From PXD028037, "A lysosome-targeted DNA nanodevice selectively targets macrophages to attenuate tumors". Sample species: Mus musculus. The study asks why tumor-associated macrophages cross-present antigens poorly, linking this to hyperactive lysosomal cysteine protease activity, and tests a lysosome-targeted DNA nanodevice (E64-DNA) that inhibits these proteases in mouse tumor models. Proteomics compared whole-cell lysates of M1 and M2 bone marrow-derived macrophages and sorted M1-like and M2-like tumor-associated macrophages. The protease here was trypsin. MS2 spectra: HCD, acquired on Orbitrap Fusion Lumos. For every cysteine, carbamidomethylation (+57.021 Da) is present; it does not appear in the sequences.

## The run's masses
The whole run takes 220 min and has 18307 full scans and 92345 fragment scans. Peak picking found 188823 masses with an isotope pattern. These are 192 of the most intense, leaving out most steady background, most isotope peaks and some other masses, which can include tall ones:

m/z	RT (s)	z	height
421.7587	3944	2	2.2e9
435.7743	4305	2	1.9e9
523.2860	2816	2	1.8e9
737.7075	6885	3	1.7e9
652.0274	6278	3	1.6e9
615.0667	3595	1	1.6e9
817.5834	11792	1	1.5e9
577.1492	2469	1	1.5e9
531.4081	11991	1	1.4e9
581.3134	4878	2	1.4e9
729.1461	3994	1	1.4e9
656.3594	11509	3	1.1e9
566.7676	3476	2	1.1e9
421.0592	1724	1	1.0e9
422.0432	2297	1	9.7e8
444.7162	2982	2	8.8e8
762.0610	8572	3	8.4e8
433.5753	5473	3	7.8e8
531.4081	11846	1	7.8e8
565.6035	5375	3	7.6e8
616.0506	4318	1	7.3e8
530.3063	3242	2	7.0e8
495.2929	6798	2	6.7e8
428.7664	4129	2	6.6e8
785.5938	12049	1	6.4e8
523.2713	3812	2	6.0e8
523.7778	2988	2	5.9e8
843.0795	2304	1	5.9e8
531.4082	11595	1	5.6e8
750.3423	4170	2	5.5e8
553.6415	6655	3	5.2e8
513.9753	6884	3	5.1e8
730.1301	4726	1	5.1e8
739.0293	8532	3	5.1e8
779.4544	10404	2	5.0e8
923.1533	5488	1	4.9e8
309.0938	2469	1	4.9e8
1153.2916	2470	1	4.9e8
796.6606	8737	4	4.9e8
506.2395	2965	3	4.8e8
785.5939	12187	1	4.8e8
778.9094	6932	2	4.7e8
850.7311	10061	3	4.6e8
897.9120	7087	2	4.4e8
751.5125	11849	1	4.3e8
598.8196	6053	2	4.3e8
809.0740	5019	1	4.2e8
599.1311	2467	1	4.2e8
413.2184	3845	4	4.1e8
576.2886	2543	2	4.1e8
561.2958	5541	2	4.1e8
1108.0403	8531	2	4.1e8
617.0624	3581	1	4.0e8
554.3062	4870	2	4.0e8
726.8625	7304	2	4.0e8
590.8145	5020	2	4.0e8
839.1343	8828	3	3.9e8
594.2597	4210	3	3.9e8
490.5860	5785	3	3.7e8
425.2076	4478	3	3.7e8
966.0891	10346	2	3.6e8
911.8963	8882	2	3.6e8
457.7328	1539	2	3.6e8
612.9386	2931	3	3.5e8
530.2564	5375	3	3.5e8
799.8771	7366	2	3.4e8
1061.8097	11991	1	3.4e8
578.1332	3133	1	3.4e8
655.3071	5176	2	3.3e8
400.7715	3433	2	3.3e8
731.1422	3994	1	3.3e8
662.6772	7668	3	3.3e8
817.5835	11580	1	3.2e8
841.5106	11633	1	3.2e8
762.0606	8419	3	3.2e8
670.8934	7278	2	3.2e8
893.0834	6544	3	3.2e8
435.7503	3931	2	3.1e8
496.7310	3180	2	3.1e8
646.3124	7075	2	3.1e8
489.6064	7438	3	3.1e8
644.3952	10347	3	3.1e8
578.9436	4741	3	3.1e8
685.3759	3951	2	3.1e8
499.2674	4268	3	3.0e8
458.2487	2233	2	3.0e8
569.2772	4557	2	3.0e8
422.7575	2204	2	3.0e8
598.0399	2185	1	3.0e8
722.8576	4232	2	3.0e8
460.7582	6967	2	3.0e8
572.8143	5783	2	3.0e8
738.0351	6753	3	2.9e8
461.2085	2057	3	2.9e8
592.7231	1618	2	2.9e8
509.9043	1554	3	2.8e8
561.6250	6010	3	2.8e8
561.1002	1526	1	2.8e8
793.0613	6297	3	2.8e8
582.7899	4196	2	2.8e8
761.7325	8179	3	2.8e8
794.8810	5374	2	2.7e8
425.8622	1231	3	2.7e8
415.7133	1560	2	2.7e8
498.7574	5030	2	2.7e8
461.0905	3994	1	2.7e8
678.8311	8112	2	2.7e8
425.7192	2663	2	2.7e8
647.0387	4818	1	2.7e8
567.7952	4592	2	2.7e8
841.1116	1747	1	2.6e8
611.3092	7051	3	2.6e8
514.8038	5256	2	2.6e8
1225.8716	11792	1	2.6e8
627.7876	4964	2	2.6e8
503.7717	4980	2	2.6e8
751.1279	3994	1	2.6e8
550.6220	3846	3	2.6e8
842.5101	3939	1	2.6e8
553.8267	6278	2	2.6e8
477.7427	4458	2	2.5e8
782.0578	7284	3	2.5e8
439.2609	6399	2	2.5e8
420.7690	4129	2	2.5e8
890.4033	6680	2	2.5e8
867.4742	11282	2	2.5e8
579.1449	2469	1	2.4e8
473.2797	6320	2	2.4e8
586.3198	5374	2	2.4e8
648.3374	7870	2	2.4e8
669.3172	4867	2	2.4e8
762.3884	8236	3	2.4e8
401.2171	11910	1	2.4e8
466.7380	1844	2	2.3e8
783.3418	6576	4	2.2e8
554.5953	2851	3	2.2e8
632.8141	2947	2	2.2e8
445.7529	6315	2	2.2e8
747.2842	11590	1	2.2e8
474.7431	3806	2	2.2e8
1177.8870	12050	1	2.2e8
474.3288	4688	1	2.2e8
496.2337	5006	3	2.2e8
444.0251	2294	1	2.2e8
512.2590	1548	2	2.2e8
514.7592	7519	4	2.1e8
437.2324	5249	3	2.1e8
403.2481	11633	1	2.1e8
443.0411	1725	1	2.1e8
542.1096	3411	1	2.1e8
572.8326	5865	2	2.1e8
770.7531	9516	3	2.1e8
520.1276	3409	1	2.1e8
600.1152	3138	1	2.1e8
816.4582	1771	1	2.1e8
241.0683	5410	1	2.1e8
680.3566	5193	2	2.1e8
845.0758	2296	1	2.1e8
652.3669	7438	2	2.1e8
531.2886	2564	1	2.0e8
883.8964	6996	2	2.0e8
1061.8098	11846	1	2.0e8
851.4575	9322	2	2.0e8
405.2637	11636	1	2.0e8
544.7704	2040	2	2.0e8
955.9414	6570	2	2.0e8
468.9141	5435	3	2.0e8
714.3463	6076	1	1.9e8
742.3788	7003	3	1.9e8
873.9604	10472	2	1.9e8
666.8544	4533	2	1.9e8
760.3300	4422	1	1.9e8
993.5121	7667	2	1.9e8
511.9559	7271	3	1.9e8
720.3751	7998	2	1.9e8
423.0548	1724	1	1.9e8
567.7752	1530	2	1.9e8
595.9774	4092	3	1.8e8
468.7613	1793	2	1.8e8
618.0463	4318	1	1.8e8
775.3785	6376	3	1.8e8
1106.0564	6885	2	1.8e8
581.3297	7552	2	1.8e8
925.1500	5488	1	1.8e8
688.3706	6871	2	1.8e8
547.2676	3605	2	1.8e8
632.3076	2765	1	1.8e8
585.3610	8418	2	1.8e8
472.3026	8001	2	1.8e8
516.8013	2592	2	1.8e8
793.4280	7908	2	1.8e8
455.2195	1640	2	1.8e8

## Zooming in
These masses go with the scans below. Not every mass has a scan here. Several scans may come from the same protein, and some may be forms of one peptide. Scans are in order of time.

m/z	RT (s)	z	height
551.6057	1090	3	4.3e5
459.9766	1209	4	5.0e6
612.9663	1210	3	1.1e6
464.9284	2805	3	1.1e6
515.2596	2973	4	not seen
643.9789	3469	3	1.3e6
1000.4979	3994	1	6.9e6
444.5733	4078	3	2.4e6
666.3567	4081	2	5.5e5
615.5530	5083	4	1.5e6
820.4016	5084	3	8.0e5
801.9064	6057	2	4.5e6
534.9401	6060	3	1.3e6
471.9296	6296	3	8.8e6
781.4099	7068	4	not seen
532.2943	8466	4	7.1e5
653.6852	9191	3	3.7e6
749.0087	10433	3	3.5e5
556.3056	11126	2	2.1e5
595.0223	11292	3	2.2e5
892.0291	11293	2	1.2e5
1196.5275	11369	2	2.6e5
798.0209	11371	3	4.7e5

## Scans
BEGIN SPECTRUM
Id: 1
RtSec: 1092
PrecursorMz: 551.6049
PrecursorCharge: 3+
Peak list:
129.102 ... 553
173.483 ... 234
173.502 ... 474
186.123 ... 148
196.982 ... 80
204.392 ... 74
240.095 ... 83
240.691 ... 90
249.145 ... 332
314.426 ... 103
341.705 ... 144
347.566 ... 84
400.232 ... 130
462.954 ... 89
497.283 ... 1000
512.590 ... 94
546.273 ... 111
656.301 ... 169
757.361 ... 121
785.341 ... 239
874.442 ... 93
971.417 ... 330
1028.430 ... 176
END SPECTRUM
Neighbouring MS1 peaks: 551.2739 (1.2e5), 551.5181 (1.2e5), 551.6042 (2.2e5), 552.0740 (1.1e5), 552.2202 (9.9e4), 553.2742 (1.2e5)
First choice: GTRPEDEADGKPPQR
Confidence: 0.90
Could also be: nothing close
From: Sodium- and chloride-dependent taurine transporter (Slc6a6, O35316)
Identified fragments: y3 +PQR at 400.232, y4 +P at 497.283, y4 2+ at 249.145, y6 2+ +GK at 341.705, b6 at 656.301, b7 +E at 785.341, b9 +AD at 971.417, b10 +G at 1028.430, internal GK at 186.123

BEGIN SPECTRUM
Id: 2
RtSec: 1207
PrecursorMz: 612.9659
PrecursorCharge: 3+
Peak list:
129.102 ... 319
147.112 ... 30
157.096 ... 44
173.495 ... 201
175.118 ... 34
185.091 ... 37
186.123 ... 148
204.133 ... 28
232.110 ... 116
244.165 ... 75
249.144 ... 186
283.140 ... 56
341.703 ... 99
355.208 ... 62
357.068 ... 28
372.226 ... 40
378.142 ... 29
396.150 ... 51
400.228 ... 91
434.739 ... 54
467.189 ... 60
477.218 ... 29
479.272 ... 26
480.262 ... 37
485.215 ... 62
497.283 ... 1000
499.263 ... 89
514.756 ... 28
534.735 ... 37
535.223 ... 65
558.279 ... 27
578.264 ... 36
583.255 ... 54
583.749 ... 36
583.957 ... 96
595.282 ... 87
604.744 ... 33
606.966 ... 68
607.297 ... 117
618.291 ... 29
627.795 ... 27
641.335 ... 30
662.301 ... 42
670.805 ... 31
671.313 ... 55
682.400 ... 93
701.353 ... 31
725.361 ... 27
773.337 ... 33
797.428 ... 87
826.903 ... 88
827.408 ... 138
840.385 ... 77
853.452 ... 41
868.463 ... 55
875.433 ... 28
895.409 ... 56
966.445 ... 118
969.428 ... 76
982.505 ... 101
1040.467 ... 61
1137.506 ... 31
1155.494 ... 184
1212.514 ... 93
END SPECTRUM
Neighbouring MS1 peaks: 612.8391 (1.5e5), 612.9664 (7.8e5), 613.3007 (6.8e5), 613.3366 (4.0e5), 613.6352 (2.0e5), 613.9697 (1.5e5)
Relative to scan 1, this peptide measures about 184.08 Da heavier. Shared peaks include scan 1's y3, y4, y4 2+ and y6 2+. Shifted by that mass: that scan's b6 to 840.385 (b8 here), b7 to 969.428 (b9 here), b9 to 1155.494 (b11 here), b10 to 1212.514 (b12 here).
First choice: SPGTRPEDEADGKPPQR
Confidence: 0.99
Could also be: nothing close
From: Sodium- and chloride-dependent taurine transporter (Slc6a6, O35316)
Identified fragments: y1 +R at 175.118, y3 +PQ at 400.228, y4 +P at 497.283, y4 2+ at 249.144, y6 +GK at 682.400, y6 2+ at 341.703, y7 +D at 797.428, y8 +A at 868.463, y8 2+ at 434.739, y15 2+ at 826.903, y16 2+ +P at 875.433, y16 3+ at 583.957, b2 +SP at 185.091, b5 +GTR at 499.263, b7 +PE at 725.361, b8 +D at 840.385, b9 +E at 969.428, b9 2+ at 485.215, b10 +A at 1040.467, b11 +D at 1155.494, b12 +G at 1212.514, b13 2+ +K at 670.805, y4-H2O at 479.272, y4-NH3 at 480.262, b13-NH3 2+ at 662.301, a2 at 157.096, parent-H2O 3+ at 606.966, parent-NH3 3+ at 607.297, internal GK at 186.123, internal TRP at 355.208, y15 2+ isotope at 827.408

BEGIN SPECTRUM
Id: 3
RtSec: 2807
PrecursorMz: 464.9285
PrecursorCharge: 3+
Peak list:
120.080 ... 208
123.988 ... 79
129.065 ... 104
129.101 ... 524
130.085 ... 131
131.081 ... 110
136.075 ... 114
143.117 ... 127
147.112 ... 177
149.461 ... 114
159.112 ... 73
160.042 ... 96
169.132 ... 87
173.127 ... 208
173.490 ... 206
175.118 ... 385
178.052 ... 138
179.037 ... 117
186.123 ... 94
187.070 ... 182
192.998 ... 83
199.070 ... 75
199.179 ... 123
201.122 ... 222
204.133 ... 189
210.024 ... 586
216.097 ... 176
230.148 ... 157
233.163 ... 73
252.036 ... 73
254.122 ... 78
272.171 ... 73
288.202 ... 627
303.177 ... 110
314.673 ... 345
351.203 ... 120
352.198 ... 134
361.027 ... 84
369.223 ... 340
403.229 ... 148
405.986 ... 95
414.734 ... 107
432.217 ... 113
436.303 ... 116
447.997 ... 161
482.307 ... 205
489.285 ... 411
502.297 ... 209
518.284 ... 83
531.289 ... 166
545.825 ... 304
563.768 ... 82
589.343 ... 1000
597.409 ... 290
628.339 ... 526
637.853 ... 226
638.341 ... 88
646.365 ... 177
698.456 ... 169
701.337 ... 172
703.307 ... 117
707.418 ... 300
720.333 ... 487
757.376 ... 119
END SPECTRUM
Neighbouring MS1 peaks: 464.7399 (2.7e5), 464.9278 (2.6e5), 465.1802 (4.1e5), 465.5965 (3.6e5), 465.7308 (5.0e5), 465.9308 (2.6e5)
First choice: TNSLNRPGALPPR
Confidence: 0.99
Could also be: nothing close
From: SH3 domain-containing kinase-binding protein 1 (Sh3kbp1, Q8R550)
Identified fragments: y1 +R at 175.118, y2 +P at 272.171, y3 +P at 369.223, y4 +L at 482.307, y7 +PGA at 707.418, y9 2+ +NR at 489.285, y10 2+ +L at 545.825, y11 2+ +S at 589.343, y12 2+ +N at 646.365, b2 +TN at 216.097, y3-NH3 at 352.198, y12-NH3 2+ at 637.853, b2-NH3 at 199.070

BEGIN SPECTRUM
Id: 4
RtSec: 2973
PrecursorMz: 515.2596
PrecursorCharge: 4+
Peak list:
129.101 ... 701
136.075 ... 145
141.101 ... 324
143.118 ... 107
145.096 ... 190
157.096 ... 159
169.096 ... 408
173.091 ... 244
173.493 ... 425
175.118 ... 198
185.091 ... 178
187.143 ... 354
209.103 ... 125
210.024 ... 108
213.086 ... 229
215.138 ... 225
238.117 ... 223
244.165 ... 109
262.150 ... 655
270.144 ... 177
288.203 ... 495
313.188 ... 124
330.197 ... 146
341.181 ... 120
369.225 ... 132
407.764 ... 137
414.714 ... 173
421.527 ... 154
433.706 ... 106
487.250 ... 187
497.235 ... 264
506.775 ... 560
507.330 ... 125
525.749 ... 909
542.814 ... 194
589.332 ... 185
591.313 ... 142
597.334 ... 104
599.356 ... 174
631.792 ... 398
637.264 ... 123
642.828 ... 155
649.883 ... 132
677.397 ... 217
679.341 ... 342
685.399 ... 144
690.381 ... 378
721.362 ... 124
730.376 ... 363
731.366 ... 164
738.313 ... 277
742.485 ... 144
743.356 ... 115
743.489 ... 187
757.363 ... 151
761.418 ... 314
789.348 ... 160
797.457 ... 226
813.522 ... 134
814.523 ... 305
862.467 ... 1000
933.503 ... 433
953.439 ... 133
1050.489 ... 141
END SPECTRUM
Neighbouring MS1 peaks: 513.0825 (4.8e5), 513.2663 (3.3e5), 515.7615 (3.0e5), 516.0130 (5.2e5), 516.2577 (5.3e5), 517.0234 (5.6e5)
First choice: KLPPATSTPDPSKTEMDSR
Confidence: 0.99
Could also be: nothing close
From: SH3 domain-containing kinase-binding protein 1 (Sh3kbp1, Q8R550)
Identified fragments: y1 +R at 175.118, y2 +S at 262.150, y5 +EMD at 637.264, y6 +T at 738.313, y7 2+ +K at 433.706, y8 +S at 953.439, y9 +P at 1050.489, y9 2+ at 525.749, y11 2+ +PD at 631.792, y11 3+ at 421.527, b5 at 507.330, b7-H2O at 677.397, internal PAT at 270.144, internal PSK at 313.188

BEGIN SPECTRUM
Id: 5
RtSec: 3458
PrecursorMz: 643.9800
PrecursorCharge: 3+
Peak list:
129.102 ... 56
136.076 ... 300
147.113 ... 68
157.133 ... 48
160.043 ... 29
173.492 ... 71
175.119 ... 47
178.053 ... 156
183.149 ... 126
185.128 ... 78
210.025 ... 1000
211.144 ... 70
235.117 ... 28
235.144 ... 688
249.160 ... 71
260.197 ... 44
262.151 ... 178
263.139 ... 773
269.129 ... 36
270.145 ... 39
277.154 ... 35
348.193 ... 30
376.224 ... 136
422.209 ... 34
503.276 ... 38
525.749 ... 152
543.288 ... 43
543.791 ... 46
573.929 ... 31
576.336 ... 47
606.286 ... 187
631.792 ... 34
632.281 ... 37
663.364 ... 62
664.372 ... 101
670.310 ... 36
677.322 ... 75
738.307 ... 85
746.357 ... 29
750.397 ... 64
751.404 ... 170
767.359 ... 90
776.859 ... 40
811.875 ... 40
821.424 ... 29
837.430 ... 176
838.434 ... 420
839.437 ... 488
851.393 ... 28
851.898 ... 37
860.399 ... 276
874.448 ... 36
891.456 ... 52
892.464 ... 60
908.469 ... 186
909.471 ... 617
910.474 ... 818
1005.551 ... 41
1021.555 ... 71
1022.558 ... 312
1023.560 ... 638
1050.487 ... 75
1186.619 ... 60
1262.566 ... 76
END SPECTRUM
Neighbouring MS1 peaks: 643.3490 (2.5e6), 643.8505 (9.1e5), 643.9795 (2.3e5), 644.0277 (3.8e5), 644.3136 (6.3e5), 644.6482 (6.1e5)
Against scan 4, this peptide measures about 128.09 Da lighter. Recurring here: that scan's y1, y2, y6, y9, y9 2+ and y11 2+.
First choice: LPPATSTPDPSKTEMDSR
Confidence: 0.90
Could also be: nothing close
From: SH3 domain-containing kinase-binding protein 1 (Sh3kbp1, Q8R550)
Identified fragments: y1 +R at 175.119, y2 +S at 262.151, y6 at 738.307, y9 +PSK at 1050.487, y9 2+ at 525.749, y11 +PD at 1262.566, y11 2+ at 631.792, y15 2+ at 811.875, y16 2+ +P at 860.399, y16 3+ at 573.929, y17 3+ +P at 606.286, b2 +LP at 211.144, y16-H2O 2+ at 851.393, a2 at 183.149, y16-H2O 2+ isotope at 851.898

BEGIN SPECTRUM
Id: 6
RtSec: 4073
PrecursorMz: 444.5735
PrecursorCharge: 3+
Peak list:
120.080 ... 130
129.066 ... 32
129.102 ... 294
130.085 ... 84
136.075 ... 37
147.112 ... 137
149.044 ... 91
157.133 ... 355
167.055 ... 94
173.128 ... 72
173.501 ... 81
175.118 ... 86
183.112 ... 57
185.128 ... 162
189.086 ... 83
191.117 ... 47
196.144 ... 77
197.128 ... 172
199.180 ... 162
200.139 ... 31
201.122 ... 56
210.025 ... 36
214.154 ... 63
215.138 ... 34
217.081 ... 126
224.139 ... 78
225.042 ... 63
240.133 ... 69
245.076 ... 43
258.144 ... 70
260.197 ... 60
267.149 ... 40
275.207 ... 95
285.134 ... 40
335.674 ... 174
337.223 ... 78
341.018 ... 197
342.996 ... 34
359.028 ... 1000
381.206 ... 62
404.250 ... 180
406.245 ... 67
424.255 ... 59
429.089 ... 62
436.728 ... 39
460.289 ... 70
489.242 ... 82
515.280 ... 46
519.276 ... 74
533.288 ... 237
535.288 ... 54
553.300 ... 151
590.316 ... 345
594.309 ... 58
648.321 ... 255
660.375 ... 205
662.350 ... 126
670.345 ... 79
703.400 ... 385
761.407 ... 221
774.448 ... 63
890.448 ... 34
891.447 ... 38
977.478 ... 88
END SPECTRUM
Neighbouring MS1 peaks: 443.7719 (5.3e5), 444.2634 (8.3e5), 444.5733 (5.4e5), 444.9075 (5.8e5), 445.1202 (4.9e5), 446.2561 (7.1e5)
First choice: QLLSELDEEKK
Confidence: 0.99
Could also be: nothing close
From: SH3 domain-containing kinase-binding protein 1 (Sh3kbp1, Q8R550)
Identified fragments: y1 +K at 147.112, y2 +K at 275.207, y3 +E at 404.250, y4 +E at 533.288, y4 2+ at 267.149, y5 +D at 648.321, y6 +L at 761.407, y6 2+ at 381.206, y7 +E at 890.448, y8 +S at 977.478, y8 2+ at 489.242, y1-H2O at 129.102, y1-NH3 at 130.085, y4-H2O at 515.280, y4-H2O 2+ at 258.144, y7-H2O 2+ at 436.728, b2-H2O at 224.139, b3-H2O at 337.223, b4-H2O at 424.255, b5-H2O at 553.300, a2 at 214.154, y7 isotope at 891.447

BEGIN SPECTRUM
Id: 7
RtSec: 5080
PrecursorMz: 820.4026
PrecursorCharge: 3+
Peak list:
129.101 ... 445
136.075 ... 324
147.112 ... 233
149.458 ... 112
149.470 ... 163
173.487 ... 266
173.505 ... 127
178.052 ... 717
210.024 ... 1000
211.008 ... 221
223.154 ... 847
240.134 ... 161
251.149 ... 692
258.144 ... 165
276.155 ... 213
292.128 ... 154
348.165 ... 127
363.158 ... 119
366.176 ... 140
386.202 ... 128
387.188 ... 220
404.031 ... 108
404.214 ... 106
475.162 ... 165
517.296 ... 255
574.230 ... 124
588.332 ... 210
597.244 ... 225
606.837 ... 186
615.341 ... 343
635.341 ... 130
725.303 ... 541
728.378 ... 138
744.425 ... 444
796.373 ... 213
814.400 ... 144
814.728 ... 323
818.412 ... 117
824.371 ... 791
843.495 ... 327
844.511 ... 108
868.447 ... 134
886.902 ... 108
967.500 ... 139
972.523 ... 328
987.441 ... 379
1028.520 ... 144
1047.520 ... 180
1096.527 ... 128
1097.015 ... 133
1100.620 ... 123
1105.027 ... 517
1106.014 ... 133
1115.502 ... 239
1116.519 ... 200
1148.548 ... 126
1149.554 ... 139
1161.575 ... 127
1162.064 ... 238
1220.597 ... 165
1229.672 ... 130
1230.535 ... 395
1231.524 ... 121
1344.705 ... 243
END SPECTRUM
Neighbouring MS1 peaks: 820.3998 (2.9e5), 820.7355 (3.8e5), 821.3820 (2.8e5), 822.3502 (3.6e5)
First choice: HIDCAQVYQN[Deamidated]EKEVGVALQEK
Confidence: 0.99
Could also be: nothing close
From: Aldo-keto reductase family 1 member B1 (Akr1b1, P45376)
Identified fragments: y1 +K at 147.112, y2 +E at 276.155, y3 +Q at 404.214, y4 +L at 517.296, y5 +A at 588.332, y7 +GV at 744.425, y8 +V at 843.495, y9 +E at 972.523, y10 +K at 1100.620, y11 +E at 1229.672, y11 2+ at 615.341, y12 +N[Deamidated] at 1344.705, y14 2+ +YQ at 818.412, y17 2+ +AQV at 967.500, y18 2+ +C at 1047.520, y19 2+ +D at 1105.027, y20 2+ +I at 1161.575, b2 +HI at 251.149, b3 +D at 366.176, b5 +CA at 597.244, b6 +Q at 725.303, b6 2+ at 363.158, b7 +V at 824.371, b8 +Y at 987.441, b9 +Q at 1115.502, b10 +N[Deamidated] at 1230.535, b15 2+ at 886.902, y1-H2O at 129.101, y2-H2O at 258.144, y3-H2O at 386.202, y3-NH3 at 387.188, y11-NH3 2+ at 606.837, y13-NH3 2+ at 728.378, y19-NH3 2+ at 1096.527, b3-H2O at 348.165, b20-NH3 2+ at 1148.548, a2 at 223.154, a7 at 796.373, parent-H2O 3+ at 814.400, parent-NH3 3+ at 814.728, internal YQ at 292.128, internal DCAQ at 475.162, immonium Y at 136.075

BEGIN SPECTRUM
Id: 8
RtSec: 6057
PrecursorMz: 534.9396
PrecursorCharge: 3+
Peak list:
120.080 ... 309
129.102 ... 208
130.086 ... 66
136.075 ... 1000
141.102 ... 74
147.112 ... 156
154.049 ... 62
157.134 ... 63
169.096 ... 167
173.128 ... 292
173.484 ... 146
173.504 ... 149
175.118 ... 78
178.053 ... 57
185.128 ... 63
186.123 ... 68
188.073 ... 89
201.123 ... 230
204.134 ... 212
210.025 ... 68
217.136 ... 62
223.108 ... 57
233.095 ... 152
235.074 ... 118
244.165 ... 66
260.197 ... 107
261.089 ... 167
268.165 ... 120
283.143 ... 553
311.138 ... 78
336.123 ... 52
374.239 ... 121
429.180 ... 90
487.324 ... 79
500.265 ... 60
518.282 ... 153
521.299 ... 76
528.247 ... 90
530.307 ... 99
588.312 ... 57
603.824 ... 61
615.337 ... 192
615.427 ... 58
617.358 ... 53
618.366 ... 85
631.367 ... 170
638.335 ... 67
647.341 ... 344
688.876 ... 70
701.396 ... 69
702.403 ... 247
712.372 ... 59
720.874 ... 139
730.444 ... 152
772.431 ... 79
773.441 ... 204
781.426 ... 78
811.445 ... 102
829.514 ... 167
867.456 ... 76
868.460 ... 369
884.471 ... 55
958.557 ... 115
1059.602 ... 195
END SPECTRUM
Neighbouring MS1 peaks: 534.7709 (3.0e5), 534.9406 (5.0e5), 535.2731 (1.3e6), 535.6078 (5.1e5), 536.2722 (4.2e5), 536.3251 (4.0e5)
First choice: MEPAVSSQAAIEELK
Confidence: 0.99
Could also be: nothing close
From: SH3 domain-containing kinase-binding protein 1 (Sh3kbp1, Q8R550)
Identified fragments: y1 +K at 147.112, y2 +L at 260.197, y4 +EE at 518.282, y5 +I at 631.367, y6 +A at 702.403, y7 +A at 773.441, b2 +ME at 261.089, b4 +PA at 429.180, b5 +V at 528.247, y1-H2O at 129.102, y1-NH3 at 130.086, y8-NH3 at 884.471, a2 at 233.095
Further peaks fit a co-eluting peptide: YFSM[Oxidation]TEVDKLGIGK, charge 3, m/z 535.27; its peaks: y2 at 204.134, b2 at 311.138, y4 at 374.239, y5 at 487.324, y7 at 730.444, y8 at 829.514, y9 at 958.557, y10 at 1059.602

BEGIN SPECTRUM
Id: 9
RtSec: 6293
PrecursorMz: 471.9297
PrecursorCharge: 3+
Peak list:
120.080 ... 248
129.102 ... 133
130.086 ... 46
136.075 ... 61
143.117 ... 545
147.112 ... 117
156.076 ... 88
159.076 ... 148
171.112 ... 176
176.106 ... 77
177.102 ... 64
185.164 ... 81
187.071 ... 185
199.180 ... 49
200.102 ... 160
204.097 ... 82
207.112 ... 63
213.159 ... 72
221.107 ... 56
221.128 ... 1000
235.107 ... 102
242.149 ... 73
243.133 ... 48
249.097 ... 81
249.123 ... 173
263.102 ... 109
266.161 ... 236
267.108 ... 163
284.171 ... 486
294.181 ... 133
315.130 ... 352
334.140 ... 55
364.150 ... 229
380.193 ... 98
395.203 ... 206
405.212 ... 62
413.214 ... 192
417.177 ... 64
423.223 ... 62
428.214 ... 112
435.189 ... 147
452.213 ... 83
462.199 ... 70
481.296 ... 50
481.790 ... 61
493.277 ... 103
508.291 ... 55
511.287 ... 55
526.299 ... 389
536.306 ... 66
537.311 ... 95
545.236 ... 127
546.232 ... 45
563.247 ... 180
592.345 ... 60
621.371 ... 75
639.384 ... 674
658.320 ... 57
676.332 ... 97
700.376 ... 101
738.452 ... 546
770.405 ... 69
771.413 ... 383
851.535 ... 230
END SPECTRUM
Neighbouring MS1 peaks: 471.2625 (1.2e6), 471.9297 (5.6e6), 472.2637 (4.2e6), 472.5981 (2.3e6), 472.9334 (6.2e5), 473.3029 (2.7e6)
First choice: TFDAQIVIIEHK
Confidence: 0.99
Could also be: nothing close
From: Eukaryotic peptide chain release factor GTP-binding subunit ERF3A (Gspt1, Q8R050)
Identified fragments: y1 +K at 147.112, y2 +H at 284.171, y3 +E at 413.214, y3 2+ at 207.112, y4 +I at 526.299, y5 +I at 639.384, y6 +V at 738.452, y7 +I at 851.535, b2 +TF at 249.123, b3 +D at 364.150, b4 +A at 435.189, b5 +Q at 563.247, b6 +I at 676.332, y1-H2O at 129.102, y1-NH3 at 130.086, y2-H2O at 266.161, y3-H2O at 395.203, y4-H2O at 508.291, y5-H2O at 621.371, y8-H2O 2+ at 481.296, y8-NH3 2+ at 481.790, b4-H2O at 417.177, b5-H2O at 545.236, b6-H2O at 658.320, a2 at 221.128, internal DA-CO at 159.076, internal IV-CO at 185.164, internal DA at 187.071, internal AQ at 200.102, internal IV at 213.159, internal FD-CO at 235.107, internal IE at 243.133, internal EH-H2O at 249.097, internal FD at 263.102, internal EH at 267.108, internal DAQ at 315.130, internal FDA at 334.140, internal IEH at 380.193, internal DAQI at 428.214, internal FDAQ at 462.199, internal IIEH at 493.277, immonium F at 120.080
Further peaks fit a co-eluting peptide: GIAYIEFK, charge 2, m/z 470.76; its peaks: b2 at 171.112, b3 at 242.149, y2 at 294.181, b4 at 405.212, y3 at 423.223, y4 at 536.306, y6 at 770.405

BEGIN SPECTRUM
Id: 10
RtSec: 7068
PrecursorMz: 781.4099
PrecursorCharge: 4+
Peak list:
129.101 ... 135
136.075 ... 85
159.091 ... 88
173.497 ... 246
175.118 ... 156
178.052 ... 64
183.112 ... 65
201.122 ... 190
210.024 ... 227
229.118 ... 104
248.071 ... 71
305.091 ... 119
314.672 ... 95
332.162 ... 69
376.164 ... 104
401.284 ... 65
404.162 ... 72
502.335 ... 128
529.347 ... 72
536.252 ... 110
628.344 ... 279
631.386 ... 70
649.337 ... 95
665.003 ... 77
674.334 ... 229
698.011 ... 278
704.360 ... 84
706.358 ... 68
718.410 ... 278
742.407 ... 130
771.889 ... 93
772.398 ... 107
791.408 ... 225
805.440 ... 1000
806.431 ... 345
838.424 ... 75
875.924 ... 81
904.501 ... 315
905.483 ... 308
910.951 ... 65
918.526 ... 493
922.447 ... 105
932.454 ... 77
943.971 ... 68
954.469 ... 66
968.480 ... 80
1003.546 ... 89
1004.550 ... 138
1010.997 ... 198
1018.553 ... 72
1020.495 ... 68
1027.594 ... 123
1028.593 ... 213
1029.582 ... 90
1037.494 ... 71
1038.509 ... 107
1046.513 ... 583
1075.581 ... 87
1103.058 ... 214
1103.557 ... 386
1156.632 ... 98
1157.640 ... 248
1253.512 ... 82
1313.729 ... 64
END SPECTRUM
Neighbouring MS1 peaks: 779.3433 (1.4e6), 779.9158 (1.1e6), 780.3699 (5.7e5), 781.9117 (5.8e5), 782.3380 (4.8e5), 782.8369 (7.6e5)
First choice: DLLSNKAPEKPMHDVSSGNALLSSETILR
Confidence: 0.90
Could also be: nothing close
From: SH3 domain-containing kinase-binding protein 1 (Sh3kbp1, Q8R550)
Identified fragments: y1 +R at 175.118, y3 +IL at 401.284, y4 +T at 502.335, y5 +E at 631.386, y6 +S at 718.410, y7 +S at 805.440, y8 +L at 918.526, b2 +DL at 229.118, b7 at 742.407, b15 2+ at 838.424, b19 2+ at 1010.997, b19 3+ at 674.334, b20 2+ +A at 1046.513, b20 3+ at 698.011, b21 2+ +L at 1103.058, y12-H2O 2+ at 628.344, b20-H2O 2+ at 1037.494, a2 at 201.122, b21 2+ isotope at 1103.557
Further peaks fit a co-eluting peptide: CSGVEGQDVVQLLR, charge 2, m/z 780.40; its peaks: b2 at 248.071, b3 at 305.091, b4 at 404.162, y4 at 529.347, y9 at 1027.594, y10 at 1156.632

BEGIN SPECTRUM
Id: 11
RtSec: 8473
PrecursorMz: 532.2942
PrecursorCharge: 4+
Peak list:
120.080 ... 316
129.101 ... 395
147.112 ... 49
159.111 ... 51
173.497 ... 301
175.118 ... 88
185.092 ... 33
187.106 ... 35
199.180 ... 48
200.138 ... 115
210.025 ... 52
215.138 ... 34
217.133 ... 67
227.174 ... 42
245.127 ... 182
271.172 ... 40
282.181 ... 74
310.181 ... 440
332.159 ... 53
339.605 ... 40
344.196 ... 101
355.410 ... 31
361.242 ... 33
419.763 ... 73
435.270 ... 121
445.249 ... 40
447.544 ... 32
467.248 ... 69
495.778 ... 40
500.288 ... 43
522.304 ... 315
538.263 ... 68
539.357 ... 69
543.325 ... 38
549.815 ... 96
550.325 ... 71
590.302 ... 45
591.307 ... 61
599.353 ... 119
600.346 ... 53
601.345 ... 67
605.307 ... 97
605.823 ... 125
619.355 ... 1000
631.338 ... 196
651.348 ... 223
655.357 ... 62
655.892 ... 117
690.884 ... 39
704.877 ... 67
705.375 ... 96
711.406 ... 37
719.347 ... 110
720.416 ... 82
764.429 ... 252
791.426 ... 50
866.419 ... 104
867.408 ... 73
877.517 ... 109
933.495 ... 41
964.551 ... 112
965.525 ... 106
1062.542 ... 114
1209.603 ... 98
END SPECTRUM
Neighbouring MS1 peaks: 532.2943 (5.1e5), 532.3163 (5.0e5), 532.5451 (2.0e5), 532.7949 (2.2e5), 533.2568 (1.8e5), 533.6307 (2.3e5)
First choice: AKPFVPNVHAAEFVPSFLR
Confidence: 0.99
Could also be: nothing close
From: Eukaryotic peptide chain release factor GTP-binding subunit ERF3A (Gspt1, Q8R050)
Identified fragments: y1 +R at 175.118, y3 +FL at 435.270, y4 +S at 522.304, y5 +P at 619.355, y5 2+ at 310.181, b2 +AK at 200.138, b5 +PFV at 543.325, b9 2+ at 495.778, b12 2+ +AAE at 631.338, b13 2+ +F at 704.877, b18 3+ at 651.348, y2-NH3 at 271.172, y5-H2O at 601.345, internal PS at 185.092, internal PF-CO at 217.133, internal PF at 245.127, internal PSF at 332.159, internal PFV at 344.196, internal PNVHAA at 590.302, immonium F at 120.080, b13 2+ isotope at 705.375

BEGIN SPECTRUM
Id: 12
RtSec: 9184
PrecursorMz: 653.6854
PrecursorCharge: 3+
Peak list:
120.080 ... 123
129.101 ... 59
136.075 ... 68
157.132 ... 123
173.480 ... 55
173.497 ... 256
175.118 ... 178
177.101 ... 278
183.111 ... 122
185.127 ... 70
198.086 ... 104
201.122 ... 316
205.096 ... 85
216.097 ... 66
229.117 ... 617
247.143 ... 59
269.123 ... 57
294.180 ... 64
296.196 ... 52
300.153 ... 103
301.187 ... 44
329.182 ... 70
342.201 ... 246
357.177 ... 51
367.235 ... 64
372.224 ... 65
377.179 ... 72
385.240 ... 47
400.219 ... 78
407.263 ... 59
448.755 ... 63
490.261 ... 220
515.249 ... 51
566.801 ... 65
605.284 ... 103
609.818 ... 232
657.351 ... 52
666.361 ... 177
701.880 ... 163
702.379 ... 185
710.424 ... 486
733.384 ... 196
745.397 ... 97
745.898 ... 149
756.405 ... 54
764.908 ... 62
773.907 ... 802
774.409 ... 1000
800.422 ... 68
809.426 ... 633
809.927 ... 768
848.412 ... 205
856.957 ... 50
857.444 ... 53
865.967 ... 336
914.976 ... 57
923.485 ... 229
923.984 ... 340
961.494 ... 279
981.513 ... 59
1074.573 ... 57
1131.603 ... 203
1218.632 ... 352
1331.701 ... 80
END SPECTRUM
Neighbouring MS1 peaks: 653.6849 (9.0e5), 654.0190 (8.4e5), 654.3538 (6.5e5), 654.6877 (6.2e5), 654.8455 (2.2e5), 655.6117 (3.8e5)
First choice: IDLAGSALSGILDKDLSDR
Confidence: 0.99
Could also be: nothing close
From: SH3 domain-containing kinase-binding protein 1 (Sh3kbp1, Q8R550)
Identified fragments: y1 +R at 175.118, y3 +SD at 377.179, y4 +L at 490.261, y5 +D at 605.284, y6 +K at 733.384, y7 +D at 848.412, y8 +L at 961.494, y9 +I at 1074.573, y10 +G at 1131.603, y11 +S at 1218.632, y11 2+ at 609.818, y12 2+ +L at 666.361, y13 2+ +A at 701.880, y14 2+ +S at 745.397, y15 2+ +G at 773.907, y16 2+ +A at 809.426, y17 2+ +L at 865.967, y18 2+ +D at 923.485, b2 +ID at 229.117, b3 +L at 342.201, y12-H2O 2+ at 657.351, y15-H2O 2+ at 764.908, y16-H2O 2+ at 800.422, y17-H2O 2+ at 856.957, y18-NH3 2+ at 914.976, a2 at 201.122, internal LA-CO at 157.132, internal LA at 185.127, internal AGS-H2O at 198.086, internal AGS at 216.097, internal DLA at 300.153, internal LAGS at 329.182, internal DLAG at 357.177, y13 2+ isotope at 702.379, y14 2+ isotope at 745.898, y15 2+ isotope at 774.409, y16 2+ isotope at 809.927, y18 2+ isotope at 923.984

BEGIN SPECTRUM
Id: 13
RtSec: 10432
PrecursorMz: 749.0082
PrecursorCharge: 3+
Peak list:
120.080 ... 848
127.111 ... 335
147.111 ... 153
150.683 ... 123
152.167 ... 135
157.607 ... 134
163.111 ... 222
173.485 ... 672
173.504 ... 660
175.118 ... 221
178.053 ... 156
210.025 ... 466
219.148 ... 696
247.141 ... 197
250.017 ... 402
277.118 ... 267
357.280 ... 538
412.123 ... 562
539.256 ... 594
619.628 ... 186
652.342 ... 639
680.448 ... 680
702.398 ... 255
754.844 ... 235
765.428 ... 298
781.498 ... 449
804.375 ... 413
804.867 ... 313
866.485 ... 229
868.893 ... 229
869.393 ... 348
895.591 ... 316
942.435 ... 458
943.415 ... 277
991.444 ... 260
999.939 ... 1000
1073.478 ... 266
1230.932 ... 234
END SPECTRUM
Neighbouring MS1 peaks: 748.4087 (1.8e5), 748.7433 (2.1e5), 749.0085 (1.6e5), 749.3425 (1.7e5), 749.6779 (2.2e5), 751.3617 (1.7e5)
First choice: VFDFEVSSEDMATLLSYNR with a sodium ion in place of a proton (+21.982 Da); the site is not settled
Confidence: 0.90
Could also be: nothing close
From: Aldo-keto reductase family 1 member B1 (Akr1b1, P45376)
Identified fragments: y1 +R at 175.118, y4 +SYN at 539.256, y5 +L at 652.342, y6 +L at 765.428, y7 +T at 866.485, y13 2+ at 754.844, y14 2+ +V at 804.375, y15 2+ +E at 868.893, y16 2+ +F at 942.435, y17 2+ +D at 999.939, y18 2+ +F at 1073.478, b2 +VF at 247.141, y17-NH3 2+ at 991.444, a2 at 219.148, internal FE at 277.118, immonium F at 120.080, y15 2+ isotope at 869.393

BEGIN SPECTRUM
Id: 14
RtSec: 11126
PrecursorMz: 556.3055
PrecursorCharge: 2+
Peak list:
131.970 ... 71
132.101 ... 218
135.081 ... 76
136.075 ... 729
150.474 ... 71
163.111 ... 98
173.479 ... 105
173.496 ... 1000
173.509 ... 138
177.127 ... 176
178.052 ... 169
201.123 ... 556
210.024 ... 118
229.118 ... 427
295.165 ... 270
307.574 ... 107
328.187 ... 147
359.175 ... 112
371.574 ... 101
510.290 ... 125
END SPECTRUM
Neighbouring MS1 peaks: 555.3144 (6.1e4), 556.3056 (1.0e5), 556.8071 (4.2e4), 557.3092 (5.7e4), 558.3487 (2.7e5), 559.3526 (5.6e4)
First choice: DIVFAASLYL
Confidence: 0.90
Could also be: nothing close
From: Exosome RNA helicase MTR4 (Mtrex, Q9CZU3)
Identified fragments: y1 +L at 132.101, y2 +Y at 295.165, b2 +DI at 229.118, b3 +V at 328.187, a2 at 201.123, immonium Y at 136.075

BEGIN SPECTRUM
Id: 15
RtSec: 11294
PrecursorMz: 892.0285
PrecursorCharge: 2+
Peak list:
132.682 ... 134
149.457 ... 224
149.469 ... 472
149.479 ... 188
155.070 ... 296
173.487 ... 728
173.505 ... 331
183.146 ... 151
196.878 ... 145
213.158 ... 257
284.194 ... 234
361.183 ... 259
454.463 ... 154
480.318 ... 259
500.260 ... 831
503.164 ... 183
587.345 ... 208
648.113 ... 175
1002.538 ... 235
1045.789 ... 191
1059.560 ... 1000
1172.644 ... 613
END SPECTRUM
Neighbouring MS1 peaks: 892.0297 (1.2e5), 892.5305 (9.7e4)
First choice: LVALTLLGACLALIGER
Confidence: 0.90
Could also be: nothing close
From: Serum paraoxonase/lactonase 3 (Pon3, Q62087)
Identified fragments: y3 +GER at 361.183, y5 +LI at 587.345, y9 at 1002.538, y10 +G at 1059.560, y11 +L at 1172.644, b2 +LV at 213.158, b3 +A at 284.194, b5-H2O at 480.318

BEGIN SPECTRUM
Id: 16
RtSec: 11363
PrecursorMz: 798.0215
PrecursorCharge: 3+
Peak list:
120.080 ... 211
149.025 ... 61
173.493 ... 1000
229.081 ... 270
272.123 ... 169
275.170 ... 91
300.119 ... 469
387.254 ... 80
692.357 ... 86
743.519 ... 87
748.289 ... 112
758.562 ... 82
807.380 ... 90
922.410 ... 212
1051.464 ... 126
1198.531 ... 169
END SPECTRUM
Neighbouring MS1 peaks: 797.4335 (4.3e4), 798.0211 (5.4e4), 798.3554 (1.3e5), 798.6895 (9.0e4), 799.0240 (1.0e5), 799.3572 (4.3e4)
First choice: [Acetyl]-ADAFGDELFSVFEDDSTSAAGAK
Confidence: 0.90
Could also be: nothing close
From: Exosome RNA helicase MTR4 (Mtrex, Q9CZU3)
Identified fragments: y3 +GAK at 275.170, y8 at 692.357, y9 +D at 807.380, y10 +D at 922.410, y11 +E at 1051.464, y12 +F at 1198.531, b2 +[Acetyl]-AD at 229.081, b3 +A at 300.119, b7 at 748.289, a3 at 272.123, immonium F at 120.080

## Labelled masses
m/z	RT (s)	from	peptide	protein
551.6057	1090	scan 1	GTRPEDEADGKPPQR	Slc6a6
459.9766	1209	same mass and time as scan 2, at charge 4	SPGTRPEDEADGKPPQR	Slc6a6
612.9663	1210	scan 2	SPGTRPEDEADGKPPQR	Slc6a6
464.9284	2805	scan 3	TNSLNRPGALPPR	Sh3kbp1
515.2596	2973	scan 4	KLPPATSTPDPSKTEMDSR	Sh3kbp1
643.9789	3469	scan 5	LPPATSTPDPSKTEMDSR	Sh3kbp1
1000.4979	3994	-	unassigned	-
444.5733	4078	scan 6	QLLSELDEEKK	Sh3kbp1
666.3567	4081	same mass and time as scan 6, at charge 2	QLLSELDEEKK	Sh3kbp1
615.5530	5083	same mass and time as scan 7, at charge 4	HIDCAQVYQN[Deamidated]EKEVGVALQEK	Akr1b1
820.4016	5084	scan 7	HIDCAQVYQN[Deamidated]EKEVGVALQEK	Akr1b1
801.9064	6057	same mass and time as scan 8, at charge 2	MEPAVSSQAAIEELK	Sh3kbp1
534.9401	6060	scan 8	MEPAVSSQAAIEELK	Sh3kbp1
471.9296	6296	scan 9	TFDAQIVIIEHK	Gspt1
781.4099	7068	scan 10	DLLSNKAPEKPMHDVSSGNALLSSETILR	Sh3kbp1
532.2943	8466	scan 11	AKPFVPNVHAAEFVPSFLR	Gspt1
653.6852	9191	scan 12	IDLAGSALSGILDKDLSDR	Sh3kbp1
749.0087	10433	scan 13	VFDFEVSSEDMATLLSYNR plus a sodium ion in place of a proton (+21.982 Da), site not determined	Akr1b1
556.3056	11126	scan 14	DIVFAASLYL	Mtrex
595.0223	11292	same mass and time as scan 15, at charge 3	LVALTLLGACLALIGER	Pon3
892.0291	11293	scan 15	LVALTLLGACLALIGER	Pon3
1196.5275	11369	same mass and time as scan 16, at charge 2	[Acetyl]-ADAFGDELFSVFEDDSTSAAGAK	Mtrex
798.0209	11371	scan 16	[Acetyl]-ADAFGDELFSVFEDDSTSAAGAK	Mtrex

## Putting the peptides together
- Scans 1 and 2: 2 peptides of Sodium- and chloride-dependent taurine transporter (Slc6a6, O35316). These scans cover residues 25-41 of its 621 residues.
- Scans 3, 4, 5, 6, 8, 10 and 12: 7 peptides of SH3 domain-containing kinase-binding protein 1 (Sh3kbp1, Q8R550). These scans cover residues 63-91, 291-309, 452-464, 483-501, 643-657 and 680-690 of its 709 residues.
- Scans 7 and 13: 2 peptides of Aldo-keto reductase family 1 member B1 (Akr1b1, P45376). These scans cover residues 42-62 and 276-294 of its 316 residues.
- Scans 9 and 11: 2 peptides of Eukaryotic peptide chain release factor GTP-binding subunit ERF3A (Gspt1, Q8R050). These scans cover residues 73-91 and 529-540 of its 636 residues.
- Scans 14 and 16: 2 peptides of Exosome RNA helicase MTR4 (Mtrex, Q9CZU3). These scans cover residues 2-24 and 1031-1040 of its 1040 residues.